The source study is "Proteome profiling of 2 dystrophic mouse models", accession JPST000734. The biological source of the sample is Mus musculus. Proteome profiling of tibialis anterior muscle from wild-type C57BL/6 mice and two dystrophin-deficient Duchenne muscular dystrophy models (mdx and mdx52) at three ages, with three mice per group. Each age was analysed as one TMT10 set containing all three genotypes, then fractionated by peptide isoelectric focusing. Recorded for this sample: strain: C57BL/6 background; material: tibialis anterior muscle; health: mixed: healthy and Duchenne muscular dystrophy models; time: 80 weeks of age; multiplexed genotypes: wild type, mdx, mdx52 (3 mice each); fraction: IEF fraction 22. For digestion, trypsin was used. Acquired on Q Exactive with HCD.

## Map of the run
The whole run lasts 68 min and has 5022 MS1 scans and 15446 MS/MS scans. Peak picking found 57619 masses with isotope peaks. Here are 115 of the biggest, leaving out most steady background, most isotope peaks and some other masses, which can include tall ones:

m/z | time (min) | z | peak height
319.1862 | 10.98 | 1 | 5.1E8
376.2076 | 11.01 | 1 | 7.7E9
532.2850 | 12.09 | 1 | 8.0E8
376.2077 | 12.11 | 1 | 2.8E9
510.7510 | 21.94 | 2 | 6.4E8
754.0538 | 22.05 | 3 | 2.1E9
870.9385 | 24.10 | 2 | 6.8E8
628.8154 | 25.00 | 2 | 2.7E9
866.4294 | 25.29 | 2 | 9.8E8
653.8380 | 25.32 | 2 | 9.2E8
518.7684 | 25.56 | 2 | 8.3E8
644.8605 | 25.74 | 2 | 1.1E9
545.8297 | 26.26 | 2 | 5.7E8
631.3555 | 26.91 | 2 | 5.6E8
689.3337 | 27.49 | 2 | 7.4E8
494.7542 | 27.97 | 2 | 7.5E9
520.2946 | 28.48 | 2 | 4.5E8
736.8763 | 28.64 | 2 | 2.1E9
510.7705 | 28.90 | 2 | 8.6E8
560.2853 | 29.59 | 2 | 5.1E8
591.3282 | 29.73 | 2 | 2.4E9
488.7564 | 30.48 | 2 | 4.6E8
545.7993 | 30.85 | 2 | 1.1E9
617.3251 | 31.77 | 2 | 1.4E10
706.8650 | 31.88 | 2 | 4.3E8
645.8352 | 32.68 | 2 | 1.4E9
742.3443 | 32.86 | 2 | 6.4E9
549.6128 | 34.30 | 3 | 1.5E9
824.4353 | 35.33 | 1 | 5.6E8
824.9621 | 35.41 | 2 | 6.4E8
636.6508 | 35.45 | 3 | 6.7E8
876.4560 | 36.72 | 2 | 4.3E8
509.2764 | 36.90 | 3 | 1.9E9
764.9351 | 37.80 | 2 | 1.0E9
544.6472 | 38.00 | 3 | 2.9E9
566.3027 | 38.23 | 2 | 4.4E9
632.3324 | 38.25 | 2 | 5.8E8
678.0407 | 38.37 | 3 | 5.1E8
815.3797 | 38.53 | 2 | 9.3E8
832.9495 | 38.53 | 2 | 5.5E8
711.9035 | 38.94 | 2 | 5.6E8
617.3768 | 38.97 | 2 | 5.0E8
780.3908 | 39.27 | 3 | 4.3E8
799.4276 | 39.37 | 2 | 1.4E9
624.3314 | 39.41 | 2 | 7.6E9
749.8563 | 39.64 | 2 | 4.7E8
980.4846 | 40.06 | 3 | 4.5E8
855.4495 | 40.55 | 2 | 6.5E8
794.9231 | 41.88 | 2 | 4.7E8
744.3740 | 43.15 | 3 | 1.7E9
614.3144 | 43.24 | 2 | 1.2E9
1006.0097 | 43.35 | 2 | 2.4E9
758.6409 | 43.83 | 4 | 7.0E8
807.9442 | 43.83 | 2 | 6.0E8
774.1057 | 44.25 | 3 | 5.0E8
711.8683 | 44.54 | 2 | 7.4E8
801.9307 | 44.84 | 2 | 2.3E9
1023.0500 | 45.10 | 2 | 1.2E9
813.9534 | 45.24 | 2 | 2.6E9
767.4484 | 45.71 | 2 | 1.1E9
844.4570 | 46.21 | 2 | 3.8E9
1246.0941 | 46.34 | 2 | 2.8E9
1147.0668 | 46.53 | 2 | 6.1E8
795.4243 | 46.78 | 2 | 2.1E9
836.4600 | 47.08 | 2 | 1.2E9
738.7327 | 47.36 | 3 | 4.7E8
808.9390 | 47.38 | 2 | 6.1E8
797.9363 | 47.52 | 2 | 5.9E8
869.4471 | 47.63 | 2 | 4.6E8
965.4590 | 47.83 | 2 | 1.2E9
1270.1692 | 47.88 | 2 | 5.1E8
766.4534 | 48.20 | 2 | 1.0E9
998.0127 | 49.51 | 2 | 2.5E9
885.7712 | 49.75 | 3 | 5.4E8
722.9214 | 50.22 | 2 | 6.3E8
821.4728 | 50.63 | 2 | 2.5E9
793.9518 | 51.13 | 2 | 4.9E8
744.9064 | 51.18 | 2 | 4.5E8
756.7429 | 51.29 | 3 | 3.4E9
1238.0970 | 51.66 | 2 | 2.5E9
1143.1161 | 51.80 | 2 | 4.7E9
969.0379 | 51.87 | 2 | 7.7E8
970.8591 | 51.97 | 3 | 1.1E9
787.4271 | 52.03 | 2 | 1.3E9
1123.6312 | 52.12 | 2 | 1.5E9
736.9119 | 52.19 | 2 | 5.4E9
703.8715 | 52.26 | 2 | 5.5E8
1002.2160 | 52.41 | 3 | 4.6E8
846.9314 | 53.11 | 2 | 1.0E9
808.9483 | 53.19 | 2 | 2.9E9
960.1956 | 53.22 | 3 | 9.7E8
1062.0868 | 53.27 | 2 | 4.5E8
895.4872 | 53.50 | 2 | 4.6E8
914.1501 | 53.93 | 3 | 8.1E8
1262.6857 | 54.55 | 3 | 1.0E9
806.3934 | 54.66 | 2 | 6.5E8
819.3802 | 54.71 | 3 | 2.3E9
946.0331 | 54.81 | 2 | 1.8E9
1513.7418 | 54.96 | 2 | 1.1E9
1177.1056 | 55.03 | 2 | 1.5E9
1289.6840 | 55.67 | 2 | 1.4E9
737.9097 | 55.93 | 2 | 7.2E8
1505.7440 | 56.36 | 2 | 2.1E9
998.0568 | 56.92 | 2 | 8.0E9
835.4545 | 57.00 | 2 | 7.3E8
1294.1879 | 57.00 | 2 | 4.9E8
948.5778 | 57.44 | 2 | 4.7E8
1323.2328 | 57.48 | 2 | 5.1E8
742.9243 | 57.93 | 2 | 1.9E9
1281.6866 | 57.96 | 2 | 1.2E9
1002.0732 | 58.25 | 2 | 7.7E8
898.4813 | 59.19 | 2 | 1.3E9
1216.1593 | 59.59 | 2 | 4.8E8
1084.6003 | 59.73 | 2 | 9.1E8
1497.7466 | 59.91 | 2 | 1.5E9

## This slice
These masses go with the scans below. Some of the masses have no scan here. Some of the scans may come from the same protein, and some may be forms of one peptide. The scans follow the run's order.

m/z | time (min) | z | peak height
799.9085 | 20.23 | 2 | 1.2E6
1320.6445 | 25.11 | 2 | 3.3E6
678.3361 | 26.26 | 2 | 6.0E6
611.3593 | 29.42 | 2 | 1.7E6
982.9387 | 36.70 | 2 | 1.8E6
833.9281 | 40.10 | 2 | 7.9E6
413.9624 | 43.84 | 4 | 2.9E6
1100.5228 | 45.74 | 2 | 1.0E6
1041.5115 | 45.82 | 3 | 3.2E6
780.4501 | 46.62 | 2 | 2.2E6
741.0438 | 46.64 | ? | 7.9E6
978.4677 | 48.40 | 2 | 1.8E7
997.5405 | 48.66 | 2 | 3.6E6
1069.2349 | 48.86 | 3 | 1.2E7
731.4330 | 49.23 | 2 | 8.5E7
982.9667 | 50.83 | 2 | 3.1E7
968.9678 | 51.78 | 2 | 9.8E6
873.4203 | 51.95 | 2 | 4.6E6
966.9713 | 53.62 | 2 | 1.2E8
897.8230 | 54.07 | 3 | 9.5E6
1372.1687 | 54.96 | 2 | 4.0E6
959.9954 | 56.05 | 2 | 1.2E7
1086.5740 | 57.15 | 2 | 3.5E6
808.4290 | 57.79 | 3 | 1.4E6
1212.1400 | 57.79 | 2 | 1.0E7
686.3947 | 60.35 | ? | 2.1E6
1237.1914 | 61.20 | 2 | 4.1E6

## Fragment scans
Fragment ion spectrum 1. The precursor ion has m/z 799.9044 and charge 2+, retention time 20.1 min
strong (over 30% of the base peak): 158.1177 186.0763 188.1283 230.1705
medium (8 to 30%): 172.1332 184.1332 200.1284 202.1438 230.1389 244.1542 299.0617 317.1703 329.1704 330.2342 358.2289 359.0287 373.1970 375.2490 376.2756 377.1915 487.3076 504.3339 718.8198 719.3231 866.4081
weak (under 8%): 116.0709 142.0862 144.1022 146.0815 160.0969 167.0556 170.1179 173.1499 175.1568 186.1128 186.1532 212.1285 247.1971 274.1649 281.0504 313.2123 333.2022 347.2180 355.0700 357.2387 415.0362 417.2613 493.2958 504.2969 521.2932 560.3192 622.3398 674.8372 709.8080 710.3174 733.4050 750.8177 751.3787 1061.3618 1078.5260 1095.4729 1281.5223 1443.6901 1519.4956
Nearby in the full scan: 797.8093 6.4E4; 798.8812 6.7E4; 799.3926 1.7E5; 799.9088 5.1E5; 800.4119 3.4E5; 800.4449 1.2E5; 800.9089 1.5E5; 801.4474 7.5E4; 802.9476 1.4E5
Peptide: (tmt)-QYTEDNDQK(tmt) (confidence 99%)
From: GATOR2 complex protein MIOS (Mios, Q8VE19)
Labelled peaks: 376.2756 = y(1); 504.3339 = y(2); 733.4050 = y(4); 1078.5260 = y(7); 358.2289 = b(1); 521.2932 = b(2); 622.3398 = b(3); 751.3787 = b(4); 866.4081 = b(5); 1095.4729 = b(7); 487.3076 = y(2)-17; 330.2342 = a(1); 493.2958 = a(2); 230.1705 = tag ion

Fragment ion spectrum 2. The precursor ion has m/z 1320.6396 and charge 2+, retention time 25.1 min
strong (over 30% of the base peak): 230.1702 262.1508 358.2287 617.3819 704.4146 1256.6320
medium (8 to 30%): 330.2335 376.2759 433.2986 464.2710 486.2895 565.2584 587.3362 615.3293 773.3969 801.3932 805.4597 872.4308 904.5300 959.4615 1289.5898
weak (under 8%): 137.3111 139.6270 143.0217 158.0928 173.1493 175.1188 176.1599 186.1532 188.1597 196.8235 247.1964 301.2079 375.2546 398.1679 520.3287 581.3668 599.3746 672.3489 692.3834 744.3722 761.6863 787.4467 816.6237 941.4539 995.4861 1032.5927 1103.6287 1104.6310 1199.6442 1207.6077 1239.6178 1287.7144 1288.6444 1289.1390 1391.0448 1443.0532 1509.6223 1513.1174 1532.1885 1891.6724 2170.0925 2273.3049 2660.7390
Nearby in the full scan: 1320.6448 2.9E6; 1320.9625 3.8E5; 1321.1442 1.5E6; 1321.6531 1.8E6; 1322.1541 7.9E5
Peptide: (tmt)-QQEGEASSQDM(ox)TAQVTSPSGK(tmt) (confidence 90%)
From: Filamin-C (Flnc, Q8VHX6)
Labelled peaks: 376.2759 = y(1); 433.2986 = y(2); 520.3287 = y(3); 617.3819 = y(4); 704.4146 = y(5); 805.4597 = y(6); 904.5300 = y(7); 1032.5927 = y(8); 1103.6287 = y(9); 358.2287 = b(1); 486.2895 = b(2); 615.3293 = b(3); 672.3489 = b(4); 801.3932 = b(5); 872.4308 = b(6); 959.4615 = b(7); 1289.5898 = b(10); 599.3746 = y(4)-18; 787.4467 = y(6)-18; 1287.7144 = y(11)-64; 941.4539 = b(7)-18; 330.2335 = a(1); 587.3362 = a(3); 773.3969 = a(5); 1288.6444 = precursor-64^2; 230.1702 = tag ion; 1104.6310 = y(9) M+1; 1289.1390 = precursor-64^2 M+1

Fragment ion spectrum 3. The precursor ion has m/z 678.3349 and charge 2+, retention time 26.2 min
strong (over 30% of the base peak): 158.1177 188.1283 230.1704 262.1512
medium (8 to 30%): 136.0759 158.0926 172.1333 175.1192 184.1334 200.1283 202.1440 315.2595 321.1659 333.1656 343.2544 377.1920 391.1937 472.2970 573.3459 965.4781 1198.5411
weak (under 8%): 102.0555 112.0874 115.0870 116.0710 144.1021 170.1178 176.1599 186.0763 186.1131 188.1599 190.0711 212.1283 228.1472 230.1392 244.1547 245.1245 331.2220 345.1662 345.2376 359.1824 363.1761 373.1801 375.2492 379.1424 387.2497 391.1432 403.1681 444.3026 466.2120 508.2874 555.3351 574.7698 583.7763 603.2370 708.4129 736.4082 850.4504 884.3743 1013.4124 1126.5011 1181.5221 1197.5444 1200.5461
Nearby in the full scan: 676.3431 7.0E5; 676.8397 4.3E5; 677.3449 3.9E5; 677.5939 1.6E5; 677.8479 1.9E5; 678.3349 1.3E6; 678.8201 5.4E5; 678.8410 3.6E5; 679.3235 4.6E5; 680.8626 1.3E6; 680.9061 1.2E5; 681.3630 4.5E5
Peptide: (tmt)-LETYNDESR (confidence 99%)
From: Replication protein A 70 kDa DNA-binding subunit (Rpa1, Q8VEE4)
Labelled peaks: 175.1192 = y(1); 262.1512 = y(2); 391.1937 = y(3); 884.3743 = y(7); 1013.4124 = y(8); 343.2544 = b(1); 472.2970 = b(2); 573.3459 = b(3); 736.4082 = b(4); 850.4504 = b(5); 965.4781 = b(6); 158.0926 = y(1)-17; 245.1245 = y(2)-17; 373.1801 = y(3)-18; 603.2370 = y(5)-17; 555.3351 = b(3)-18; 315.2595 = a(1); 444.3026 = a(2); 708.4129 = a(4); 102.0555 = E immonium; 112.0874 = R-17 immonium; 136.0759 = Y immonium; 230.1704 = tag ion

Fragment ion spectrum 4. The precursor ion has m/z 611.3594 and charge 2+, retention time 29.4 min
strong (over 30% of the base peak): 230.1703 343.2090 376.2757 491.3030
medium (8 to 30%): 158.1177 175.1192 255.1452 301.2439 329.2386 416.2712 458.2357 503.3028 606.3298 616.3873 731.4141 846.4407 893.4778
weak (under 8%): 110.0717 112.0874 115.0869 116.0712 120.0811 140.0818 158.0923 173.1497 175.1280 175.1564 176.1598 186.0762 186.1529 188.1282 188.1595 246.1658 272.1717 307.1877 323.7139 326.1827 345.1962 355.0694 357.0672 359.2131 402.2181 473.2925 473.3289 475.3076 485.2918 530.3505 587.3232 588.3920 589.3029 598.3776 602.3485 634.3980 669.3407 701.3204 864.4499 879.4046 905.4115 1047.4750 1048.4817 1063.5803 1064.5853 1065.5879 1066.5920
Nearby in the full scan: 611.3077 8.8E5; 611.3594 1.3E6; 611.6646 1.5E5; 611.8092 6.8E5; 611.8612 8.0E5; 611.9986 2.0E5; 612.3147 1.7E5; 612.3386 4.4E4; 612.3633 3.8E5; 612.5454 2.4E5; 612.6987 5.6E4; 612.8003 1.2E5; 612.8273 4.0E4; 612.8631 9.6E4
Peptide: (tmt)-VSSIN(deam)DK(tmt) (confidence 99%)
From: Unconventional myosin-Ic (Myo1c, Q9WTI7)
Labelled peaks: 376.2757 = y(1); 491.3030 = y(2); 606.3298 = y(3); 893.4778 = y(6); 329.2386 = b(1); 416.2712 = b(2); 503.3028 = b(3); 616.3873 = b(4); 731.4141 = b(5); 846.4407 = b(6); 473.2925 = y(2)-18; 589.3029 = y(3)-17; 485.2918 = b(3)-18; 598.3776 = b(4)-18; 301.2439 = a(1); 475.3076 = a(3); 588.3920 = a(4); 602.3485 = precursor-18^2; 230.1703 = tag ion

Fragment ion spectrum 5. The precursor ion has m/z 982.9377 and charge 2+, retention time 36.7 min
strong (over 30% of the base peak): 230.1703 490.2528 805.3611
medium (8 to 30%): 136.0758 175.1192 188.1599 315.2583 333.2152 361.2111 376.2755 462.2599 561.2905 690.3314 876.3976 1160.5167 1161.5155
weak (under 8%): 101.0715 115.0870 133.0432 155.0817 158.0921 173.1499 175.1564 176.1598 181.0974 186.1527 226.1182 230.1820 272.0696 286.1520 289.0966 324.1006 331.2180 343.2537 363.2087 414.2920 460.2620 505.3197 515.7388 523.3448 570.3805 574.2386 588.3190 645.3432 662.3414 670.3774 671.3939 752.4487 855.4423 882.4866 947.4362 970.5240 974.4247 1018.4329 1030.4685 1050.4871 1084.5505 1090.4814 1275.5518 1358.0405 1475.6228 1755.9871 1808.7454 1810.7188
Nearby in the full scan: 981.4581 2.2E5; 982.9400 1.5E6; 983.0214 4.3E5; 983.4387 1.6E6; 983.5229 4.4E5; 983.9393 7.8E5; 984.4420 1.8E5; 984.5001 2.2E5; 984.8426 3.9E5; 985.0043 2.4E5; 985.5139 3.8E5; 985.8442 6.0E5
Peptide: (tmt)-MEAEDAATYYC(cam)QQR (confidence 99%)
From: Anti-dectin-1 15E2 light chain (A0A097PUD0)
Labelled peaks: 175.1192 = y(1); 1018.4329 = y(7); 1160.5167 = y(9); 1275.5518 = y(10); 1475.6228 = y(12); 361.2111 = b(1); 490.2528 = b(2); 561.2905 = b(3); 690.3314 = b(4); 805.3611 = b(5); 876.3976 = b(6); 947.4362 = b(7); 158.0921 = y(1)-17; 286.1520 = y(2)-17; 574.2386 = y(4)-17; 1030.4685 = b(8)-18; 333.2152 = a(1); 462.2599 = a(2); 662.3414 = a(4); 974.4247 = precursor-17^2; 289.0966 = C(cam)Q internal; 324.1006 = YC(cam) internal; 101.0715 = Q immonium; 133.0432 = C(cam) immonium; 136.0758 = Y immonium; 230.1703 = tag ion; 1161.5155 = y(9) M+1

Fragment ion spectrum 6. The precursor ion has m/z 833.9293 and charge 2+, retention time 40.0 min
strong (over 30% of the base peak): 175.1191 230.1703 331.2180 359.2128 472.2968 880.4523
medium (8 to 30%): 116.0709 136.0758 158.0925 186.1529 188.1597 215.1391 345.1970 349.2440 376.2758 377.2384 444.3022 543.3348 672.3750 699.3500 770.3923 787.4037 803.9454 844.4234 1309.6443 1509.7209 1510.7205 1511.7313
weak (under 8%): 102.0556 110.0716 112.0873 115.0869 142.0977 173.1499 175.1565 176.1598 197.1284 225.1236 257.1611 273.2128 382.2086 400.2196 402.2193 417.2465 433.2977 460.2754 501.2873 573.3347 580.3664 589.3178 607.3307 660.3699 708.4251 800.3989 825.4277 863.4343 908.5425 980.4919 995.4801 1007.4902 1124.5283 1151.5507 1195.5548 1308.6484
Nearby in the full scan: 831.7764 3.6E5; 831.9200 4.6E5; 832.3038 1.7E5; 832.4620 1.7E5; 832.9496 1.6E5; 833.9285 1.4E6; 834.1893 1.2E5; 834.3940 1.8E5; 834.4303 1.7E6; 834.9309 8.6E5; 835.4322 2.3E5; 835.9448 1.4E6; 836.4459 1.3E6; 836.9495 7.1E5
Peptide: (tmt)-ELAEDGYSGVE(me)VR (confidence 90%)
From: Small ribosomal subunit protein uS3 (Rps3, P62908)
Labelled peaks: 175.1191 = y(1); 417.2465 = y(3); 573.3347 = y(5); 660.3699 = y(6); 880.4523 = y(8); 995.4801 = y(9); 1124.5283 = y(10); 1195.5548 = y(11); 1308.6484 = y(12); 359.2128 = b(1); 472.2968 = b(2); 543.3348 = b(3); 672.3750 = b(4); 787.4037 = b(5); 844.4234 = b(6); 1007.4902 = b(7); 1151.5507 = b(9); 158.0925 = y(1)-17; 257.1611 = y(2)-17; 400.2196 = y(3)-17; 863.4343 = y(8)-17; 331.2180 = a(1); 444.3022 = a(2); 102.0556 = E immonium; 112.0873 = R-17 immonium; 136.0758 = Y immonium; 230.1703 = tag ion

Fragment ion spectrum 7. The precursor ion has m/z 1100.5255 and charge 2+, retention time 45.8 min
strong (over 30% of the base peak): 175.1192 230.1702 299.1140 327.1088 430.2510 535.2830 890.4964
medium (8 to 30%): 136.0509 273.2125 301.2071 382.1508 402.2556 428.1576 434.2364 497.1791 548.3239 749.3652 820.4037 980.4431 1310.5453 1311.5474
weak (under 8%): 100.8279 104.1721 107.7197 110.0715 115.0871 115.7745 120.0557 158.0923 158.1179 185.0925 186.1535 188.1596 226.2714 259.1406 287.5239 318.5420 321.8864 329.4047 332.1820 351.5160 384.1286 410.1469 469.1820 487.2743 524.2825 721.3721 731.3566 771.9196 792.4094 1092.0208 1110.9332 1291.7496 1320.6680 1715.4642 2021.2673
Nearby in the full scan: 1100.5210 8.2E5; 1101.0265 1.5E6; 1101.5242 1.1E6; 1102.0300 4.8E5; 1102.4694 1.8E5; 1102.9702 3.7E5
Peptide: (tmt)-AETW(diox)AC(cam)ASGDLLETGTTR (confidence 90%)
From: Transforming, acidic coiled-coil containing protein 2 (Tacc2, E9Q8T1)
Labelled peaks: 175.1192 = y(1); 434.2364 = y(4); 535.2830 = y(5); 890.4964 = y(8); 301.2071 = b(1); 430.2510 = b(2); 749.3652 = b(4); 820.4037 = b(5); 980.4431 = b(6); 1310.5453 = b(10); 158.0923 = y(1)-17; 259.1406 = y(2)-17; 731.3566 = b(4)-18; 273.2125 = a(1); 402.2556 = a(2); 721.3721 = a(4); 792.4094 = a(5); 1092.0208 = precursor-17^2; 230.1702 = tag ion; 1311.5474 = b(10) M+1

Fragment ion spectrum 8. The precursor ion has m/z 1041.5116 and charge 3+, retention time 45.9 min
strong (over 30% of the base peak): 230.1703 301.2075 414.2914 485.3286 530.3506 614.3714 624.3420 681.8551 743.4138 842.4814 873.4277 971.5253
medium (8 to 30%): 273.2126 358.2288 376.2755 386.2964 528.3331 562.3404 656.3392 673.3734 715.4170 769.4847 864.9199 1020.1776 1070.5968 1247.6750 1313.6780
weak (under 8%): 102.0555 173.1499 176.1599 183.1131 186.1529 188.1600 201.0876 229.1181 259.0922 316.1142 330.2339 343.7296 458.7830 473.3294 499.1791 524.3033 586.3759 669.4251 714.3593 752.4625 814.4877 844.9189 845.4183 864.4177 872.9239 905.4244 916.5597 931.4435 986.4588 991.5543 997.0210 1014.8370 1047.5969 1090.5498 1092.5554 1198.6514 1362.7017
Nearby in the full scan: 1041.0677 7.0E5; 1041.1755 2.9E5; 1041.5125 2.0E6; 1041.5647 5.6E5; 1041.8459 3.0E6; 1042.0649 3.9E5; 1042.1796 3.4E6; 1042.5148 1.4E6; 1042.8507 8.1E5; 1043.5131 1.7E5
Peptide: (tmt)-ALAEEVEVQDGPNDDGE(me)M(ox)FMRPGK(tmt) (confidence 50%); (tmt)-ALAEEVEVQDGPNDDGE(me)MFM(ox)RPGK(tmt) (confidence 35%)
From: Cytochrome c1, heme protein, mitochondrial (Cyc1, Q9D0M3)
Labelled peaks for the first candidate: 376.2755 = y(1); 530.3506 = y(3); 343.7296 = y(4)^2; 656.3392 = y(9)^2; 905.4244 = y(14)^2; 301.2075 = b(1); 414.2914 = b(2); 485.3286 = b(3); 614.3714 = b(4); 743.4138 = b(5); 842.4814 = b(6); 971.5253 = b(7); 1070.5968 = b(8); 1198.6514 = b(9); 1313.6780 = b(10); 669.4251 = y(4)-17; 1047.5969 = y(7)-64; 1247.6750 = y(9)-64; 624.3420 = y(9)-64^2; 1362.7017 = y(10)-64; 873.4277 = y(14)-64^2; 273.2126 = a(1); 386.2964 = a(2); 586.3759 = a(4); 715.4170 = a(5); 814.4877 = a(6); 1020.1776 = precursor-64^3; 201.0876 = AE internal; 229.1181 = EV internal; 259.0922 = EE internal; 316.1142 = DGE(me) internal; 499.1791 = PNDDG internal; 102.0555 = E immonium; 230.1703 = tag ion

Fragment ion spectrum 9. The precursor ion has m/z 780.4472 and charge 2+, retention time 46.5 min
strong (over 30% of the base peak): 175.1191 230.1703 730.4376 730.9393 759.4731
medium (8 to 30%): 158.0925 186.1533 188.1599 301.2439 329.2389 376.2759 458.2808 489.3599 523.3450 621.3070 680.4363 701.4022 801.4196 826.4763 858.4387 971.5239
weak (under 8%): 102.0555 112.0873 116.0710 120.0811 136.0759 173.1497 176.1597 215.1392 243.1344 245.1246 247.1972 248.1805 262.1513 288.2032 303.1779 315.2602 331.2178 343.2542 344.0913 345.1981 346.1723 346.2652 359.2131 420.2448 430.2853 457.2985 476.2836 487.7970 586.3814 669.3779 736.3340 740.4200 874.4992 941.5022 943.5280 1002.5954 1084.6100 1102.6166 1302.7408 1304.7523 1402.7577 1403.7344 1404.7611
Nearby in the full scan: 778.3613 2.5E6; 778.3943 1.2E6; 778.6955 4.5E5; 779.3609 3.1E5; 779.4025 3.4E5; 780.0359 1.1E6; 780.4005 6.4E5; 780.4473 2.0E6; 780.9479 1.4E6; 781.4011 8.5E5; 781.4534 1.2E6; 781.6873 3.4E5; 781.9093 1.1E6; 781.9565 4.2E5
Peptide: (tmt)-VEK(succ)DGLILTSR (confidence 90%)
From: Parkinson disease protein 7 homolog (Park7, Q99LX0)
Labelled peaks: 175.1191 = y(1); 262.1513 = y(2); 476.2836 = y(4); 759.4731 = y(7); 874.4992 = y(8); 1102.6166 = y(9); 329.2389 = b(1); 458.2808 = b(2); 801.4196 = b(4); 858.4387 = b(5); 971.5239 = b(6); 1084.6100 = b(7); 158.0925 = y(1)-17; 245.1246 = y(2)-17; 346.1723 = y(3)-17; 301.2439 = a(1); 430.2853 = a(2); 943.5280 = a(6); 102.0555 = E immonium; 112.0873 = R-17 immonium; 230.1703 = tag ion

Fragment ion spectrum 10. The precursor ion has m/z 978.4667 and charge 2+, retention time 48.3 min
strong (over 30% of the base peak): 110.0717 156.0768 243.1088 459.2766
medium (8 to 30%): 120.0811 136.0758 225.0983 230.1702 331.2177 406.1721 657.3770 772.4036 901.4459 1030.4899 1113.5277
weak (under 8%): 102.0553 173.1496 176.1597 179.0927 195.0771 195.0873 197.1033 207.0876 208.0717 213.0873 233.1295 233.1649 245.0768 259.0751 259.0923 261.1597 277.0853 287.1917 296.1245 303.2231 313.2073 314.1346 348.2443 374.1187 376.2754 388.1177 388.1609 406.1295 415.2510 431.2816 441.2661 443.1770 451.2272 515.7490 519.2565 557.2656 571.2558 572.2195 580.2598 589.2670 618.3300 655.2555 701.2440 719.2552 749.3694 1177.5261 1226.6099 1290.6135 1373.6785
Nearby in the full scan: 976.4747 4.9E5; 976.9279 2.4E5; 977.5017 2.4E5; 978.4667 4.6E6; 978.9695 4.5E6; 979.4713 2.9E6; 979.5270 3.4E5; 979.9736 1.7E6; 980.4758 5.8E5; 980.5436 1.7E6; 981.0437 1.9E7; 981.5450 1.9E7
Peptide: (tmt)-TQPTDEEM(ox)LFIYSH (confidence 99%)
From: Acyl-CoA-binding protein (Dbi, P31786)
Labelled peaks: 156.0768 = y(1); 243.1088 = y(2); 406.1721 = y(3); 519.2565 = y(4); 331.2177 = b(1); 459.2766 = b(2); 657.3770 = b(4); 772.4036 = b(5); 901.4459 = b(6); 1030.4899 = b(7); 1177.5261 = b(8); 1290.6135 = b(9); 225.0983 = y(2)-18; 388.1609 = y(3)-18; 441.2661 = b(2)-18; 1113.5277 = b(8)-64; 1226.6099 = b(9)-64; 1373.6785 = b(10)-64; 303.2231 = a(1); 431.2816 = a(2); 233.1649 = LF-28 internal; 245.0768 = DE internal; 259.0751 = EM(ox)-18 internal; 259.0923 = EE internal; 261.1597 = LF internal; 277.0853 = EM(ox) internal; 296.1245 = PTD-18 internal; 314.1346 = PTD internal; 374.1187 = DEE internal; 388.1177 = EEM(ox)-18 internal; 406.1295 = EEM(ox) internal; 443.1770 = PTDE internal; 572.2195 = PTDEE internal; 719.2552 = PTDEEM(ox) internal; 102.0553 = E immonium; 110.0717 = H immonium; 120.0811 = F immonium; 136.0758 = Y immonium; 230.1702 = tag ion

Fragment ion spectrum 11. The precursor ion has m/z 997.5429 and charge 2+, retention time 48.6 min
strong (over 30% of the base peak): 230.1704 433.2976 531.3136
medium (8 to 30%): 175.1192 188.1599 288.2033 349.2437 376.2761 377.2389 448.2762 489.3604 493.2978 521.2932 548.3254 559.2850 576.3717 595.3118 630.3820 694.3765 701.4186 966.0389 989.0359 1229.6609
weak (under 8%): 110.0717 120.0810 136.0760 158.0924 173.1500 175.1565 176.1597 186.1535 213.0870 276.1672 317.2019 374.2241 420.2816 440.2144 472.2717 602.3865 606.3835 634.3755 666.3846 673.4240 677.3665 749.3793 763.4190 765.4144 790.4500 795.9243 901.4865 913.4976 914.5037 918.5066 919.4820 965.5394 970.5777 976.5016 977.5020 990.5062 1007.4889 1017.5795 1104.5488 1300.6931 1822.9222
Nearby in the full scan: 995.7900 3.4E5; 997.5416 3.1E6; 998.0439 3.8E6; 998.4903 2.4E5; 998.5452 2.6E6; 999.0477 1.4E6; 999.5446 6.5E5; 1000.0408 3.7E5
Peptide: (tmt)-FAM(ox)VAPDVQIEDGK(tmt) (confidence 99%)
From: SUMO-activating enzyme subunit 2 (Uba2, Q9Z1F9)
Labelled peaks: 376.2761 = y(1); 433.2976 = y(2); 548.3254 = y(3); 677.3665 = y(4); 790.4500 = y(5); 918.5066 = y(6); 1017.5795 = y(7); 1229.6609 = y(9); 1300.6931 = y(10); 377.2389 = b(1); 448.2762 = b(2); 595.3118 = b(3); 694.3765 = b(4); 765.4144 = b(5); 977.5020 = b(7); 901.4865 = y(6)-17; 531.3136 = b(3)-64; 630.3820 = b(4)-64; 701.4186 = b(5)-64; 913.4976 = b(7)-64; 349.2437 = a(1); 420.2816 = a(2); 666.3846 = a(4); 965.5394 = precursor-64^2; 213.0870 = PD internal; 440.2144 = PDVQ internal; 120.0810 = F immonium; 230.1704 = tag ion; 914.5037 = b(7)-64 M+1

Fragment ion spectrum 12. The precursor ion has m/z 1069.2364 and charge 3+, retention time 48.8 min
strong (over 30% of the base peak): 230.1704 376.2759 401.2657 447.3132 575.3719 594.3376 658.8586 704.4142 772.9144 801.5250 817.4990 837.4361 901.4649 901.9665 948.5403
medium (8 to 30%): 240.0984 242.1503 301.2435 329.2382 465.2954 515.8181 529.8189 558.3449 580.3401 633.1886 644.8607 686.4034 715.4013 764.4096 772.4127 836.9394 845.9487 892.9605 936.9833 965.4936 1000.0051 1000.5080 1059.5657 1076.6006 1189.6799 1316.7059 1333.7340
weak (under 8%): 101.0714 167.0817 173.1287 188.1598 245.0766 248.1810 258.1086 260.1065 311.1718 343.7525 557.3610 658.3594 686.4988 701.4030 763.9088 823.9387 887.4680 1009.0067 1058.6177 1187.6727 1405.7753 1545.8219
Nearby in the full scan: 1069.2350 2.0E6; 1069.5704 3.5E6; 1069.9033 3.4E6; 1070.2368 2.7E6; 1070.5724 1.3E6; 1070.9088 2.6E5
Peptide: (tmt)-VK(tmt)DQEEELDEQAGSIQMLEQAK(tmt) (confidence 99%)
From: Unconventional myosin-XVIIIa (Myo18a, Q9JMH9)
Labelled peaks: 376.2759 = y(1); 447.3132 = y(2); 575.3719 = y(3); 704.4142 = y(4); 817.4990 = y(5); 948.5403 = y(6); 1076.6006 = y(7); 1189.6799 = y(8); 1333.7340 = y(10); 329.2382 = b(1); 686.4988 = b(2); 343.7525 = b(2)^2; 801.5250 = b(3); 401.2657 = b(3)^2; 465.2954 = b(4)^2; 1058.6177 = b(5); 529.8189 = b(5)^2; 1187.6727 = b(6); 594.3376 = b(6)^2; 1316.7059 = b(7); 658.8586 = b(7)^2; 715.4013 = b(8)^2; 772.9144 = b(9)^2; 837.4361 = b(10)^2; 901.4649 = b(11)^2; 936.9833 = b(12)^2; 965.4936 = b(13)^2; 1009.0067 = b(14)^2; 557.3610 = y(3)-18; 558.3449 = y(3)-17; 686.4034 = y(4)-18; 1059.5657 = y(7)-17; 763.9088 = b(9)-18^2; 892.9605 = b(11)-17^2; 1000.0051 = b(14)-18^2; 301.2435 = a(1); 240.0984 = QE-18 internal; 242.1503 = IQ internal; 245.0766 = DE internal; 258.1086 = QE internal; 260.1065 = QM internal; 101.0714 = Q immonium; 230.1704 = tag ion; 764.4096 = b(9)-18^2 M+1; 901.9665 = b(11)^2 M+1; 1000.5080 = b(14)-18^2 M+1

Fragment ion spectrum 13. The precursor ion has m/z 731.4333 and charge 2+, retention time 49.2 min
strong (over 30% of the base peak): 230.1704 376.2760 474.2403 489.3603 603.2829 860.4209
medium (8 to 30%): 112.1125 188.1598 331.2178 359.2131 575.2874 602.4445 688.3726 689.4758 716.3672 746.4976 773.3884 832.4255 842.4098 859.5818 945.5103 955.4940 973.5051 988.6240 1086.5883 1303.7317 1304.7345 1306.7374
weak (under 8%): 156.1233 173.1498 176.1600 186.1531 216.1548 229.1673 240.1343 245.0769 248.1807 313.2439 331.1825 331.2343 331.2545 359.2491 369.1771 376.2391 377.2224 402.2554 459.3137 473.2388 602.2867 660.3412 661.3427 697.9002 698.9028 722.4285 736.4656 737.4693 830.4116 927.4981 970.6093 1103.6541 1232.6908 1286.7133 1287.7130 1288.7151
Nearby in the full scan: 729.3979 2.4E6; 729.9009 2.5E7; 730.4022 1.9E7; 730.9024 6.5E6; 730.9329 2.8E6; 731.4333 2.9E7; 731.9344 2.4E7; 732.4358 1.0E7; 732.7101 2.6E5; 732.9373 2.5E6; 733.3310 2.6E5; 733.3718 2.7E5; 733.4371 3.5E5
Peptide: (tmt)-EDELGSILK(tmt) (confidence 99%)
From: Parvalbumin alpha (Pvalb, P32848)
Labelled peaks: 376.2760 = y(1); 489.3603 = y(2); 602.4445 = y(3); 689.4758 = y(4); 746.4976 = y(5); 859.5818 = y(6); 988.6240 = y(7); 1103.6541 = y(8); 359.2131 = b(1); 474.2403 = b(2); 603.2829 = b(3); 716.3672 = b(4); 773.3884 = b(5); 860.4209 = b(6); 973.5051 = b(7); 1086.5883 = b(8); 359.2491 = y(1)-17; 970.6093 = y(7)-18; 842.4098 = b(6)-18; 955.4940 = b(7)-18; 331.2178 = a(1); 575.2874 = a(3); 688.3726 = a(4); 832.4255 = a(6); 945.5103 = a(7); 722.4285 = precursor-18^2; 245.0769 = DE internal; 230.1704 = tag ion

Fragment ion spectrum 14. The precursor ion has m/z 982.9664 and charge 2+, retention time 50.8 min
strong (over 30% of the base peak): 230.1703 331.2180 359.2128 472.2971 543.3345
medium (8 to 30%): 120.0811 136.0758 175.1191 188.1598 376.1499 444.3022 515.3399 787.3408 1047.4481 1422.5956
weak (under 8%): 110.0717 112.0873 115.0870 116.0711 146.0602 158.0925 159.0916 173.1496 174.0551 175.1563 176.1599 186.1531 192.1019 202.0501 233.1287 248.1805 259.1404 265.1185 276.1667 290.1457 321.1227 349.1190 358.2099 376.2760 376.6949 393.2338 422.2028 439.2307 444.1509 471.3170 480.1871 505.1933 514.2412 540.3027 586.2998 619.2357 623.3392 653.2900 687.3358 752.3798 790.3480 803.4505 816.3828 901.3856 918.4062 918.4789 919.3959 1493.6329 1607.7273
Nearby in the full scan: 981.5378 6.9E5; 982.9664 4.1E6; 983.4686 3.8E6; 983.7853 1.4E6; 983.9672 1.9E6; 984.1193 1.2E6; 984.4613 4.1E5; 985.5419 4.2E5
Peptide: (tmt)-ELAPYDENW(diox)FYTR (confidence 90%)
From: Small ribosomal subunit protein eS19 (Rps19, Q9CZX8)
Labelled peaks: 175.1191 = y(1); 276.1667 = y(2); 439.2307 = y(3); 586.2998 = y(4); 918.4062 = y(6); 1047.4481 = y(7); 1422.5956 = y(10); 1493.6329 = y(11); 359.2128 = b(1); 472.2971 = b(2); 543.3345 = b(3); 803.4505 = b(5); 918.4789 = b(6); 158.0925 = y(1)-17; 259.1404 = y(2)-17; 422.2028 = y(3)-17; 787.3408 = y(5)-17; 901.3856 = y(6)-17; 331.2180 = a(1); 444.3022 = a(2); 515.3399 = a(3); 265.1185 = YT internal; 376.1499 = PYD internal; 480.1871 = NW(diox)F internal; 505.1933 = PYDE internal; 619.2357 = PYDEN internal; 112.0873 = R-17 immonium; 120.0811 = F immonium; 136.0758 = Y immonium; 159.0916 = W immonium; 230.1703 = tag ion

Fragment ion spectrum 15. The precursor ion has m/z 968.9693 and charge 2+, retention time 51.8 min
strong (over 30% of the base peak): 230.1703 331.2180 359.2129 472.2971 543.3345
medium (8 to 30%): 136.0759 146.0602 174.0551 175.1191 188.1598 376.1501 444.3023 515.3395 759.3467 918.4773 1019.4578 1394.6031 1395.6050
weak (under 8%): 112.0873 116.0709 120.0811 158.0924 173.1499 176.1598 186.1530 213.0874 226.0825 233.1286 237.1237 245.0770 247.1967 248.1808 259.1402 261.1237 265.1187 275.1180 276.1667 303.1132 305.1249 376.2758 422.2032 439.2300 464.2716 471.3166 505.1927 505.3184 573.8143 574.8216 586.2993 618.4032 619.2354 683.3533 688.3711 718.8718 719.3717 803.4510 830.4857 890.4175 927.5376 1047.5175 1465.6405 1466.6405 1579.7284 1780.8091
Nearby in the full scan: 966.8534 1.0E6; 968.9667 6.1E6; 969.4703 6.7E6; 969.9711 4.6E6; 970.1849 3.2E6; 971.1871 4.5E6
Against scan 14, the neutral mass is about 27.99 Da lighter. The peaks in common include that scan's b(2), b(3), b(5), b(6), y(1), y(2), y(3) and y(4). Moved by the same mass: that scan's y(6) to 890.4175, y(7) to 1019.4578, y(10) to 1394.6031, y(11) to 1465.6405.
Peptide: (tmt)-ELAPYDENW(kyn)FYTR (confidence 90%)
From: Small ribosomal subunit protein eS19 (Rps19, Q9CZX8)
Labelled peaks: 175.1191 = y(1); 276.1667 = y(2); 439.2300 = y(3); 586.2993 = y(4); 890.4175 = y(6); 1019.4578 = y(7); 1394.6031 = y(10); 1465.6405 = y(11); 359.2129 = b(1); 472.2971 = b(2); 543.3345 = b(3); 803.4510 = b(5); 918.4773 = b(6); 1047.5175 = b(7); 158.0924 = y(1)-17; 259.1402 = y(2)-17; 422.2032 = y(3)-17; 759.3467 = y(5)-17; 331.2180 = a(1); 444.3023 = a(2); 515.3395 = a(3); 233.1286 = PY-28 internal; 237.1237 = YT-28 internal; 245.0770 = DE internal; 261.1237 = PY internal; 265.1187 = YT internal; 305.1249 = NW(kyn) internal; 376.1501 = PYD internal; 505.1927 = PYDE internal; 619.2354 = PYDEN internal; 112.0873 = R-17 immonium; 120.0811 = F immonium; 136.0759 = Y immonium; 230.1703 = tag ion; 1395.6050 = y(10) M+1; 1466.6405 = y(11) M+1

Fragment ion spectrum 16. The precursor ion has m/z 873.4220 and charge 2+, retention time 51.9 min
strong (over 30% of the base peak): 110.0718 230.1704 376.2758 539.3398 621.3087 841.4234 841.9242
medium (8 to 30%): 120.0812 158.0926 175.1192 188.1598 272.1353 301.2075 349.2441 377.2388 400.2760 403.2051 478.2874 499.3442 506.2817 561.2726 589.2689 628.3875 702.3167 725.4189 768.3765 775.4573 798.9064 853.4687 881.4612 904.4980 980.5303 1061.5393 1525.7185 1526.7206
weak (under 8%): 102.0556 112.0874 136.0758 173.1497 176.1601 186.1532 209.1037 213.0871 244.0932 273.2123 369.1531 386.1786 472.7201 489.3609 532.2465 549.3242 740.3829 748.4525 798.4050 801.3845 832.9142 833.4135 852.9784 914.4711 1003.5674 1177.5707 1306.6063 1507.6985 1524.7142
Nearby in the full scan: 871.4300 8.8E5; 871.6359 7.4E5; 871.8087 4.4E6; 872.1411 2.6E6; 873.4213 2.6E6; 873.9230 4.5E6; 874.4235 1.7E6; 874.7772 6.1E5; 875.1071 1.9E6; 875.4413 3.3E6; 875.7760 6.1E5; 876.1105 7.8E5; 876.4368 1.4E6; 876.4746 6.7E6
Peptide: (tmt)-FEDFLVSM(ox)ENNR (confidence 99%)
From: Spectrin beta chain, erythrocytic (Sptb, P15508)
Labelled peaks: 175.1192 = y(1); 403.2051 = y(3); 532.2465 = y(4); 377.2388 = b(1); 506.2817 = b(2); 621.3087 = b(3); 768.3765 = b(4); 881.4612 = b(5); 980.5303 = b(6); 158.0926 = y(1)-17; 272.1353 = y(2)-17; 386.1786 = y(3)-17; 702.3167 = y(6)-64; 801.3845 = y(7)-64; 914.4711 = y(8)-64; 1061.5393 = y(9)-64; 349.2441 = a(1); 478.2874 = a(2); 740.3829 = a(4); 853.4687 = a(5); 841.4234 = precursor-64^2; 102.0556 = E immonium; 112.0874 = R-17 immonium; 120.0812 = F immonium; 230.1704 = tag ion; 841.9242 = precursor-64^2 M+1

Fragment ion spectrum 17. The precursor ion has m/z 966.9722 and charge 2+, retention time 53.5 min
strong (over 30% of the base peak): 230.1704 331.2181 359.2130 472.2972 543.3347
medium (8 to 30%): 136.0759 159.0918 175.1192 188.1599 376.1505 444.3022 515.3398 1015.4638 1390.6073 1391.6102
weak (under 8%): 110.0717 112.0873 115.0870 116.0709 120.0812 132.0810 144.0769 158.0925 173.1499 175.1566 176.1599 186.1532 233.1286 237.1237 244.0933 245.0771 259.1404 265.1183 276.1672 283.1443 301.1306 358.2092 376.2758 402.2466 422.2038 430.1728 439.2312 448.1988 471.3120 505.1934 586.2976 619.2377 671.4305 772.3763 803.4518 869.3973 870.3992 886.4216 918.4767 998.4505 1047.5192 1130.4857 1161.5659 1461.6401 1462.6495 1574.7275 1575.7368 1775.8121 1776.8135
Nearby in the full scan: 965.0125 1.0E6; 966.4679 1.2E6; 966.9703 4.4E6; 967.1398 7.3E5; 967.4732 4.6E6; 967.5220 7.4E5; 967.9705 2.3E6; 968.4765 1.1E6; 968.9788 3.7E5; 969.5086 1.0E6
Compared with scan 15, this peptide measures about 3.99 Da lighter. The peaks in common include that scan's b(3), b(5), b(6), b(7), y(1), y(2), y(3) and y(4). Shifted by that mass: that scan's y(6) to 886.4216, y(7) to 1015.4638, y(10) to 1390.6073, y(11) to 1461.6401.
Peptide: (tmt)-ELAPYDENWFYTR (confidence 99%)
From: Small ribosomal subunit protein eS19 (Rps19, Q9CZX8)
Labelled peaks: 175.1192 = y(1); 276.1672 = y(2); 439.2312 = y(3); 586.2976 = y(4); 772.3763 = y(5); 886.4216 = y(6); 1015.4638 = y(7); 1130.4857 = y(8); 1390.6073 = y(10); 1461.6401 = y(11); 1574.7275 = y(12); 359.2130 = b(1); 472.2972 = b(2); 543.3347 = b(3); 803.4518 = b(5); 918.4767 = b(6); 1047.5192 = b(7); 1161.5659 = b(8); 158.0925 = y(1)-17; 259.1404 = y(2)-17; 422.2038 = y(3)-17; 869.3973 = y(6)-17; 331.2181 = a(1); 444.3022 = a(2); 515.3398 = a(3); 237.1237 = YT-28 internal; 244.0933 = EN internal; 245.0771 = DE internal; 265.1183 = YT internal; 301.1306 = NW internal; 376.1505 = PYD internal; 430.1728 = ENW internal; 448.1988 = NWF internal; 505.1934 = PYDE internal; 619.2377 = PYDEN internal; 112.0873 = R-17 immonium; 120.0812 = F immonium; 136.0759 = Y immonium; 159.0918 = W immonium; 230.1704 = tag ion; 1391.6102 = y(10) M+1; 1462.6495 = y(11) M+1; 1575.7368 = y(12) M+1

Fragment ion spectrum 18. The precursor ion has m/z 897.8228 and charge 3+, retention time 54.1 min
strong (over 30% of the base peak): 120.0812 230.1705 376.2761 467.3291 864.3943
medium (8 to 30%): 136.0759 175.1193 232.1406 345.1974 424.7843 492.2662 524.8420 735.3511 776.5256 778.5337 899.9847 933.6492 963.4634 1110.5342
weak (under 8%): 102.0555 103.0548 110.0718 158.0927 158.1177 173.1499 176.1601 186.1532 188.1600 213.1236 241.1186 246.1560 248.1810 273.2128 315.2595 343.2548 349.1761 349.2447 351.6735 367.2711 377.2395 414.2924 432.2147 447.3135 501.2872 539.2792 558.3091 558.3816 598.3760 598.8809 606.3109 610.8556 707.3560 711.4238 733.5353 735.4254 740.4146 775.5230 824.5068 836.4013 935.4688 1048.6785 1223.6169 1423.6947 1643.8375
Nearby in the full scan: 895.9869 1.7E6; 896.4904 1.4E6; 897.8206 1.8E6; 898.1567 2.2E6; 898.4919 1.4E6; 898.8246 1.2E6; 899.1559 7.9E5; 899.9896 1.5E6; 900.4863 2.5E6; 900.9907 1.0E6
Peptide: (tmt)-FDGGEEVFLSGEFN(deam)SLK(tmt)K(tmt) (confidence 99%)
From: 2,4-dienoyl-CoA reductase [(3E)-enoyl-CoA-producing], mitochondrial (Decr1, Q9CQ62)
Labelled peaks: 376.2761 = y(1); 733.5353 = y(2); 367.2711 = y(2)^2; 933.6492 = y(4); 467.3291 = y(4)^2; 1048.6785 = y(5); 524.8420 = y(5)^2; 598.3760 = y(6)^2; 377.2395 = b(1); 492.2662 = b(2); 606.3109 = b(4); 735.3511 = b(5); 864.3943 = b(6); 963.4634 = b(7); 1110.5342 = b(8); 1223.6169 = b(9); 349.2447 = a(1); 707.3560 = a(5); 836.4013 = a(6); 935.4688 = a(7); 558.3816 = SLK(tmt) internal; 102.0555 = E immonium; 120.0812 = F immonium; 230.1705 = tag ion; 598.8809 = y(6)^2 M+1

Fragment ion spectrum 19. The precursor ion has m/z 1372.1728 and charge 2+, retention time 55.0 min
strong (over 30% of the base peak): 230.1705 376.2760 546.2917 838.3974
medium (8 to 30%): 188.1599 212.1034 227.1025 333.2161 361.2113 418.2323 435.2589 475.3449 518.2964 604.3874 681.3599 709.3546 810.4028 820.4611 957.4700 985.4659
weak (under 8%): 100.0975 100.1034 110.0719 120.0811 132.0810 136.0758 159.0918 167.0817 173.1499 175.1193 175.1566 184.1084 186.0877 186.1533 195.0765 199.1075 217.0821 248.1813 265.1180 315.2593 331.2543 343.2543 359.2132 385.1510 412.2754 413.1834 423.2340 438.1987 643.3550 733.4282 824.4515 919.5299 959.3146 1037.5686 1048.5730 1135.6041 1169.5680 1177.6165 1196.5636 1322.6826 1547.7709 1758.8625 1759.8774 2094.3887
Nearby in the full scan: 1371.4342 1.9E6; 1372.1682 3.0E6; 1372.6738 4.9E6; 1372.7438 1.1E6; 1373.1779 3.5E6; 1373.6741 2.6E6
Peptide: (tmt)-MGQYEFPNPEWSEVSEEVK(tmt) (confidence 99%)
From: MAP kinase-activated protein kinase 2 (Mapkapk2, P49138)
Labelled peaks: 376.2760 = y(1); 475.3449 = y(2); 604.3874 = y(3); 733.4282 = y(4); 820.4611 = y(5); 919.5299 = y(6); 1048.5730 = y(7); 1135.6041 = y(8); 1547.7709 = y(11); 1758.8625 = y(13); 361.2113 = b(1); 418.2323 = b(2); 546.2917 = b(3); 709.3546 = b(4); 838.3974 = b(5); 985.4659 = b(6); 1196.5636 = b(8); 333.2161 = a(1); 518.2964 = a(3); 681.3599 = a(4); 810.4028 = a(5); 957.4700 = a(6); 184.1084 = PN-28 internal; 186.0877 = GQ internal; 199.1075 = PE-28 internal; 212.1034 = PN internal; 217.0821 = SE internal; 227.1025 = PE internal; 413.1834 = PEW internal; 438.1987 = PNPE internal; 120.0811 = F immonium; 136.0758 = Y immonium; 159.0918 = W immonium; 230.1705 = tag ion; 1759.8774 = y(13) M+1

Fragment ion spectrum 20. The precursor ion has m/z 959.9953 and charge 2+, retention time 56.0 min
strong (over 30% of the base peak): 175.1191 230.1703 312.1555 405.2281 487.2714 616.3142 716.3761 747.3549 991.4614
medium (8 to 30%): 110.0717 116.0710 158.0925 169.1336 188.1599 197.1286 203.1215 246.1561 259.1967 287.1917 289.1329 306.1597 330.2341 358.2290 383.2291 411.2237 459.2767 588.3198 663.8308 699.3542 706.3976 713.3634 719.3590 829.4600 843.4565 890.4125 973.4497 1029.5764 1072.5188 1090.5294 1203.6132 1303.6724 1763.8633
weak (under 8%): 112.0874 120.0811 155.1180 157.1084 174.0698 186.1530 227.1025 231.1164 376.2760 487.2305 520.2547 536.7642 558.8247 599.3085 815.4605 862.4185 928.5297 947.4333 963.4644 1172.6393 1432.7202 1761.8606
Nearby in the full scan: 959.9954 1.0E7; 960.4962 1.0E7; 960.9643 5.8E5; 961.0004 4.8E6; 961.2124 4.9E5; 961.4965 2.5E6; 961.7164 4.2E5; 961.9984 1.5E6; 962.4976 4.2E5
Peptide: (tmt)-GAEEME(me)TVIPVDVMR (confidence 90%)
From: Parkinson disease protein 7 homolog (Park7, Q99LX0)
Labelled peaks: 175.1191 = y(1); 306.1597 = y(2); 405.2281 = y(3); 520.2547 = y(4); 716.3761 = y(6); 829.4600 = y(7); 928.5297 = y(8); 1029.5764 = y(9); 1172.6393 = y(10); 1303.6724 = y(11); 1432.7202 = y(12); 287.1917 = b(1); 358.2290 = b(2); 487.2714 = b(3); 616.3142 = b(4); 747.3549 = b(5); 890.4125 = b(6); 991.4614 = b(7); 1090.5294 = b(8); 1203.6132 = b(9); 157.1084 = y(1)-18; 158.0925 = y(1)-17; 289.1329 = y(2)-17; 699.3542 = y(6)-17; 973.4497 = b(7)-18; 1072.5188 = b(8)-18; 259.1967 = a(1); 330.2341 = a(2); 459.2767 = a(3); 588.3198 = a(4); 719.3590 = a(5); 862.4185 = a(6); 963.4644 = a(7); 169.1336 = PV-28 internal; 197.1286 = PV internal; 203.1215 = VM-28 internal; 231.1164 = VM internal; 312.1555 = PVD internal; 411.2237 = PVDV internal; 112.0874 = R-17 immonium; 230.1703 = tag ion

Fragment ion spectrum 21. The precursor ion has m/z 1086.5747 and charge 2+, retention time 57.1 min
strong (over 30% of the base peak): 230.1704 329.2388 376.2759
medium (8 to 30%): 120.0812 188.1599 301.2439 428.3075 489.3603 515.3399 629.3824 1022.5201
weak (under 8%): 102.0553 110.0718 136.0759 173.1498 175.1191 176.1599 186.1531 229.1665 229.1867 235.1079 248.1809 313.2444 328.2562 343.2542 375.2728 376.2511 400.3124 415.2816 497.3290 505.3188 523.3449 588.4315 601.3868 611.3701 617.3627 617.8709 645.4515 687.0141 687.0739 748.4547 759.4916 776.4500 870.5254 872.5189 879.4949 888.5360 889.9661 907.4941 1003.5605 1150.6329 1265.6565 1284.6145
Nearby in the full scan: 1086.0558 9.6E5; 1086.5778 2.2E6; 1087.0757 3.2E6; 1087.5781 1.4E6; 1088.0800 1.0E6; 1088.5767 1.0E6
Peptide: (tmt)-VVSNFMDFDENGVLK(tmt) (confidence 99%)
From: Cytosolic 5'-nucleotidase 3A (Nt5c3a, Q9D020)
Labelled peaks: 376.2759 = y(1); 489.3603 = y(2); 588.4315 = y(3); 645.4515 = y(4); 759.4916 = y(5); 888.5360 = y(6); 1003.5605 = y(7); 1150.6329 = y(8); 1265.6565 = y(9); 329.2388 = b(1); 428.3075 = b(2); 515.3399 = b(3); 629.3824 = b(4); 776.4500 = b(5); 907.4941 = b(6); 1022.5201 = b(7); 1284.6145 = b(9); 870.5254 = y(6)-18; 497.3290 = b(3)-18; 611.3701 = b(4)-18; 301.2439 = a(1); 400.3124 = a(2); 601.3868 = a(4); 748.4547 = a(5); 879.4949 = a(6); 102.0553 = E immonium; 120.0812 = F immonium; 230.1704 = tag ion

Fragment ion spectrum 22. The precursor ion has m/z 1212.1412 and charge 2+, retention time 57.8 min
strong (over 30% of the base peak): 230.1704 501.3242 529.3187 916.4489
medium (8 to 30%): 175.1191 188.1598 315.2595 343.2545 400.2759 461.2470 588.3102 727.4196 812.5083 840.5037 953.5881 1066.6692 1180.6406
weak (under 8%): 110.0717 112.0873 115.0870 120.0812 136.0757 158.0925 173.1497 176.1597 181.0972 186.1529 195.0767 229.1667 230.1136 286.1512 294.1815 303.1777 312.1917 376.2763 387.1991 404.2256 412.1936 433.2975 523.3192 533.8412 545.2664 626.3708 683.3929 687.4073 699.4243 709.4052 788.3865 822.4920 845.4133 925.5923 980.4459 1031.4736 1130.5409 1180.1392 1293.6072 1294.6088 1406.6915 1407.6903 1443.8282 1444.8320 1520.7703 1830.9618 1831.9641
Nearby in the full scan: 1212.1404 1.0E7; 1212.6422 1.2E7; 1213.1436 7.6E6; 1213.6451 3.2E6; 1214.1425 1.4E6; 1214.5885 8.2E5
Peptide: (tmt)-IGQ(deam)PTLLLYVDAGAETM(ox)TQR (confidence 99%)
From: Adenylate kinase isoenzyme 1 (Ak1, Q9R0Y5)
Labelled peaks: 175.1191 = y(1); 303.1777 = y(2); 404.2256 = y(3); 980.4459 = y(9); 343.2545 = b(1); 400.2759 = b(2); 529.3187 = b(3); 626.3708 = b(4); 727.4196 = b(5); 840.5037 = b(6); 953.5881 = b(7); 1066.6692 = b(8); 1443.8282 = b(11); 158.0925 = y(1)-17; 286.1512 = y(2)-17; 387.1991 = y(3)-17; 588.3102 = y(5)-64; 788.3865 = y(7)-64; 845.4133 = y(8)-64; 916.4489 = y(9)-64; 1031.4736 = y(10)-64; 1130.5409 = y(11)-64; 1293.6072 = y(12)-64; 1406.6915 = y(13)-64; 1830.9618 = y(17)-64; 709.4052 = b(5)-18; 822.4920 = b(6)-18; 315.2595 = a(1); 501.3242 = a(3); 699.4243 = a(5); 812.5083 = a(6); 925.5923 = a(7); 1180.1392 = precursor-64^2; 230.1136 = TQ internal; 294.1815 = PTL-18 internal; 312.1917 = PTL internal; 112.0873 = R-17 immonium; 136.0757 = Y immonium; 230.1704 = tag ion; 1180.6406 = precursor-64^2 M+1; 1294.6088 = y(12)-64 M+1; 1407.6903 = y(13)-64 M+1; 1444.8320 = b(11) M+1; 1831.9641 = y(17)-64 M+1

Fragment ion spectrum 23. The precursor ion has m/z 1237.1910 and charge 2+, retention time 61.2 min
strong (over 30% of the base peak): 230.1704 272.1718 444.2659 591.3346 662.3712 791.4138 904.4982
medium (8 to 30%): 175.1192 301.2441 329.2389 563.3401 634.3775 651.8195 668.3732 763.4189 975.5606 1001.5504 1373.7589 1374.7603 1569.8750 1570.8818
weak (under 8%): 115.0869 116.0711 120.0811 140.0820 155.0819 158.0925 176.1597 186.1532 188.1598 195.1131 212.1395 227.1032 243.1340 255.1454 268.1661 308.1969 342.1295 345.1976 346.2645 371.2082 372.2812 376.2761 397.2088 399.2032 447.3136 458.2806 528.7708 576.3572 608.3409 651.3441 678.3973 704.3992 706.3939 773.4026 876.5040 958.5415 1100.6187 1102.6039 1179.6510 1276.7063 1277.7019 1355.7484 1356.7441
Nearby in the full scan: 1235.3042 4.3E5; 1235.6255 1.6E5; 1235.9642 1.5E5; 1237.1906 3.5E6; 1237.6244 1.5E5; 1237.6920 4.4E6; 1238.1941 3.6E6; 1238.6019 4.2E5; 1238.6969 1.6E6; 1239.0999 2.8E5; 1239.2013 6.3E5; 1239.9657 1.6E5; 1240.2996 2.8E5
Peptide: (tmt)-VDFAELPVPPGFPPIPGLEPR (confidence 99%)
From: Coiled-coil and C2 domain-containing protein 1B (Cc2d1b, Q8BRN9)
Labelled peaks: 175.1192 = y(1); 272.1718 = y(2); 668.3732 = y(6); 975.5606 = y(9); 1179.6510 = y(11); 1276.7063 = y(12); 1373.7589 = y(13); 1569.8750 = y(15); 329.2389 = b(1); 444.2659 = b(2); 591.3346 = b(3); 662.3712 = b(4); 791.4138 = b(5); 904.4982 = b(6); 1001.5504 = b(7); 1100.6187 = b(8); 158.0925 = y(1)-17; 255.1454 = y(2)-17; 651.3441 = y(6)-17; 958.5415 = y(9)-17; 1355.7484 = y(13)-18; 773.4026 = b(5)-18; 301.2441 = a(1); 563.3401 = a(3); 634.3775 = a(4); 763.4189 = a(5); 876.5040 = a(6); 155.0819 = PG internal; 195.1131 = PP internal; 227.1032 = EP internal; 243.1340 = EL internal; 268.1661 = IPG internal; 308.1969 = PPI internal; 397.2088 = PGLE internal; 399.2032 = PPGF internal; 120.0811 = F immonium; 230.1704 = tag ion; 1277.7019 = y(12) M+1; 1356.7441 = y(13)-18 M+1; 1374.7603 = y(13) M+1; 1570.8818 = y(15) M+1

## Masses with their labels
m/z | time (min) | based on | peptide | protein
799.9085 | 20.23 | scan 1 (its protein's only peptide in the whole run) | (tmt)-QYTEDNDQK(tmt) | Mios (rests on one peptide)
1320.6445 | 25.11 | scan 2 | (tmt)-QQEGEASSQDM(ox)TAQVTSPSGK(tmt) | Flnc
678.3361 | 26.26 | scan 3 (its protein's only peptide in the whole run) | (tmt)-LETYNDESR | Rpa1 (rests on one peptide)
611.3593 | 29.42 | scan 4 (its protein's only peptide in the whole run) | (tmt)-VSSIN(deam)DK(tmt) | Myo1c (rests on one peptide)
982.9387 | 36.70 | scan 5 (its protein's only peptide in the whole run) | (tmt)-MEAEDAATYYC(cam)QQR | Anti-dectin-1 15E2 light chain (A0A097PUD0) (rests on one peptide)
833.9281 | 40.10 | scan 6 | (tmt)-ELAEDGYSGVE(me)VR | Rps3
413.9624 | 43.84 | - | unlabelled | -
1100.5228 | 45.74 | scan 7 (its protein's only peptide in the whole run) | (tmt)-AETW(diox)AC(cam)ASGDLLETGTTR | Tacc2 (rests on one peptide)
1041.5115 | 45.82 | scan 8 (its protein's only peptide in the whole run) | (tmt)-ALAEEVEVQDGPNDDGE(me)M(ox)FMRPGK(tmt) (site uncertain) | Cyc1 (rests on one peptide)
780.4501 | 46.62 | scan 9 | (tmt)-VEK(succ)DGLILTSR | Park7
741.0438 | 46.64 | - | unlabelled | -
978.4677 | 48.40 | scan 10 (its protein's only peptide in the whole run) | (tmt)-TQPTDEEM(ox)LFIYSH | Dbi (rests on one peptide)
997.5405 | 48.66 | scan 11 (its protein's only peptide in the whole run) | (tmt)-FAM(ox)VAPDVQIEDGK(tmt) | Uba2 (rests on one peptide)
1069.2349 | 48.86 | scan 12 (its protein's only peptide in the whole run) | (tmt)-VK(tmt)DQEEELDEQAGSIQMLEQAK(tmt) | Myo18a (rests on one peptide)
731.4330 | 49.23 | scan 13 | (tmt)-EDELGSILK(tmt) | Pvalb
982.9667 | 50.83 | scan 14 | (tmt)-ELAPYDENW(diox)FYTR | Rps19
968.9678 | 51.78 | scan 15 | (tmt)-ELAPYDENW(kyn)FYTR | Rps19
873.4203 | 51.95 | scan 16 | (tmt)-FEDFLVSM(ox)ENNR | Sptb
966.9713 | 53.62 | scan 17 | (tmt)-ELAPYDENWFYTR | Rps19
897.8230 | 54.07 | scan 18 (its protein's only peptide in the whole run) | (tmt)-FDGGEEVFLSGEFN(deam)SLK(tmt)K(tmt) | Decr1 (rests on one peptide)
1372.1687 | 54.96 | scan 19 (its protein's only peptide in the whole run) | (tmt)-MGQYEFPNPEWSEVSEEVK(tmt) | Mapkapk2 (rests on one peptide)
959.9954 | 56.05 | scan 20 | (tmt)-GAEEME(me)TVIPVDVMR | Park7
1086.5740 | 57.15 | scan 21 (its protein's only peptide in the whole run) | (tmt)-VVSNFMDFDENGVLK(tmt) | Nt5c3a (rests on one peptide)
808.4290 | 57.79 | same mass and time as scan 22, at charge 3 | (tmt)-IGQ(deam)PTLLLYVDAGAETM(ox)TQR | Ak1
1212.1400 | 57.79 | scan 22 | (tmt)-IGQ(deam)PTLLLYVDAGAETM(ox)TQR | Ak1
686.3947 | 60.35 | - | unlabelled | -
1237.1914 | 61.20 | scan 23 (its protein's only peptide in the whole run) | (tmt)-VDFAELPVPPGFPPIPGLEPR | Cc2d1b (rests on one peptide)

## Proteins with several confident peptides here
- Scans 9 and 20: 2 peptides of Parkinson disease protein 7 homolog (Park7, Q99LX0). These scans cover residues 13-27 and 146-156 of its 189 residues.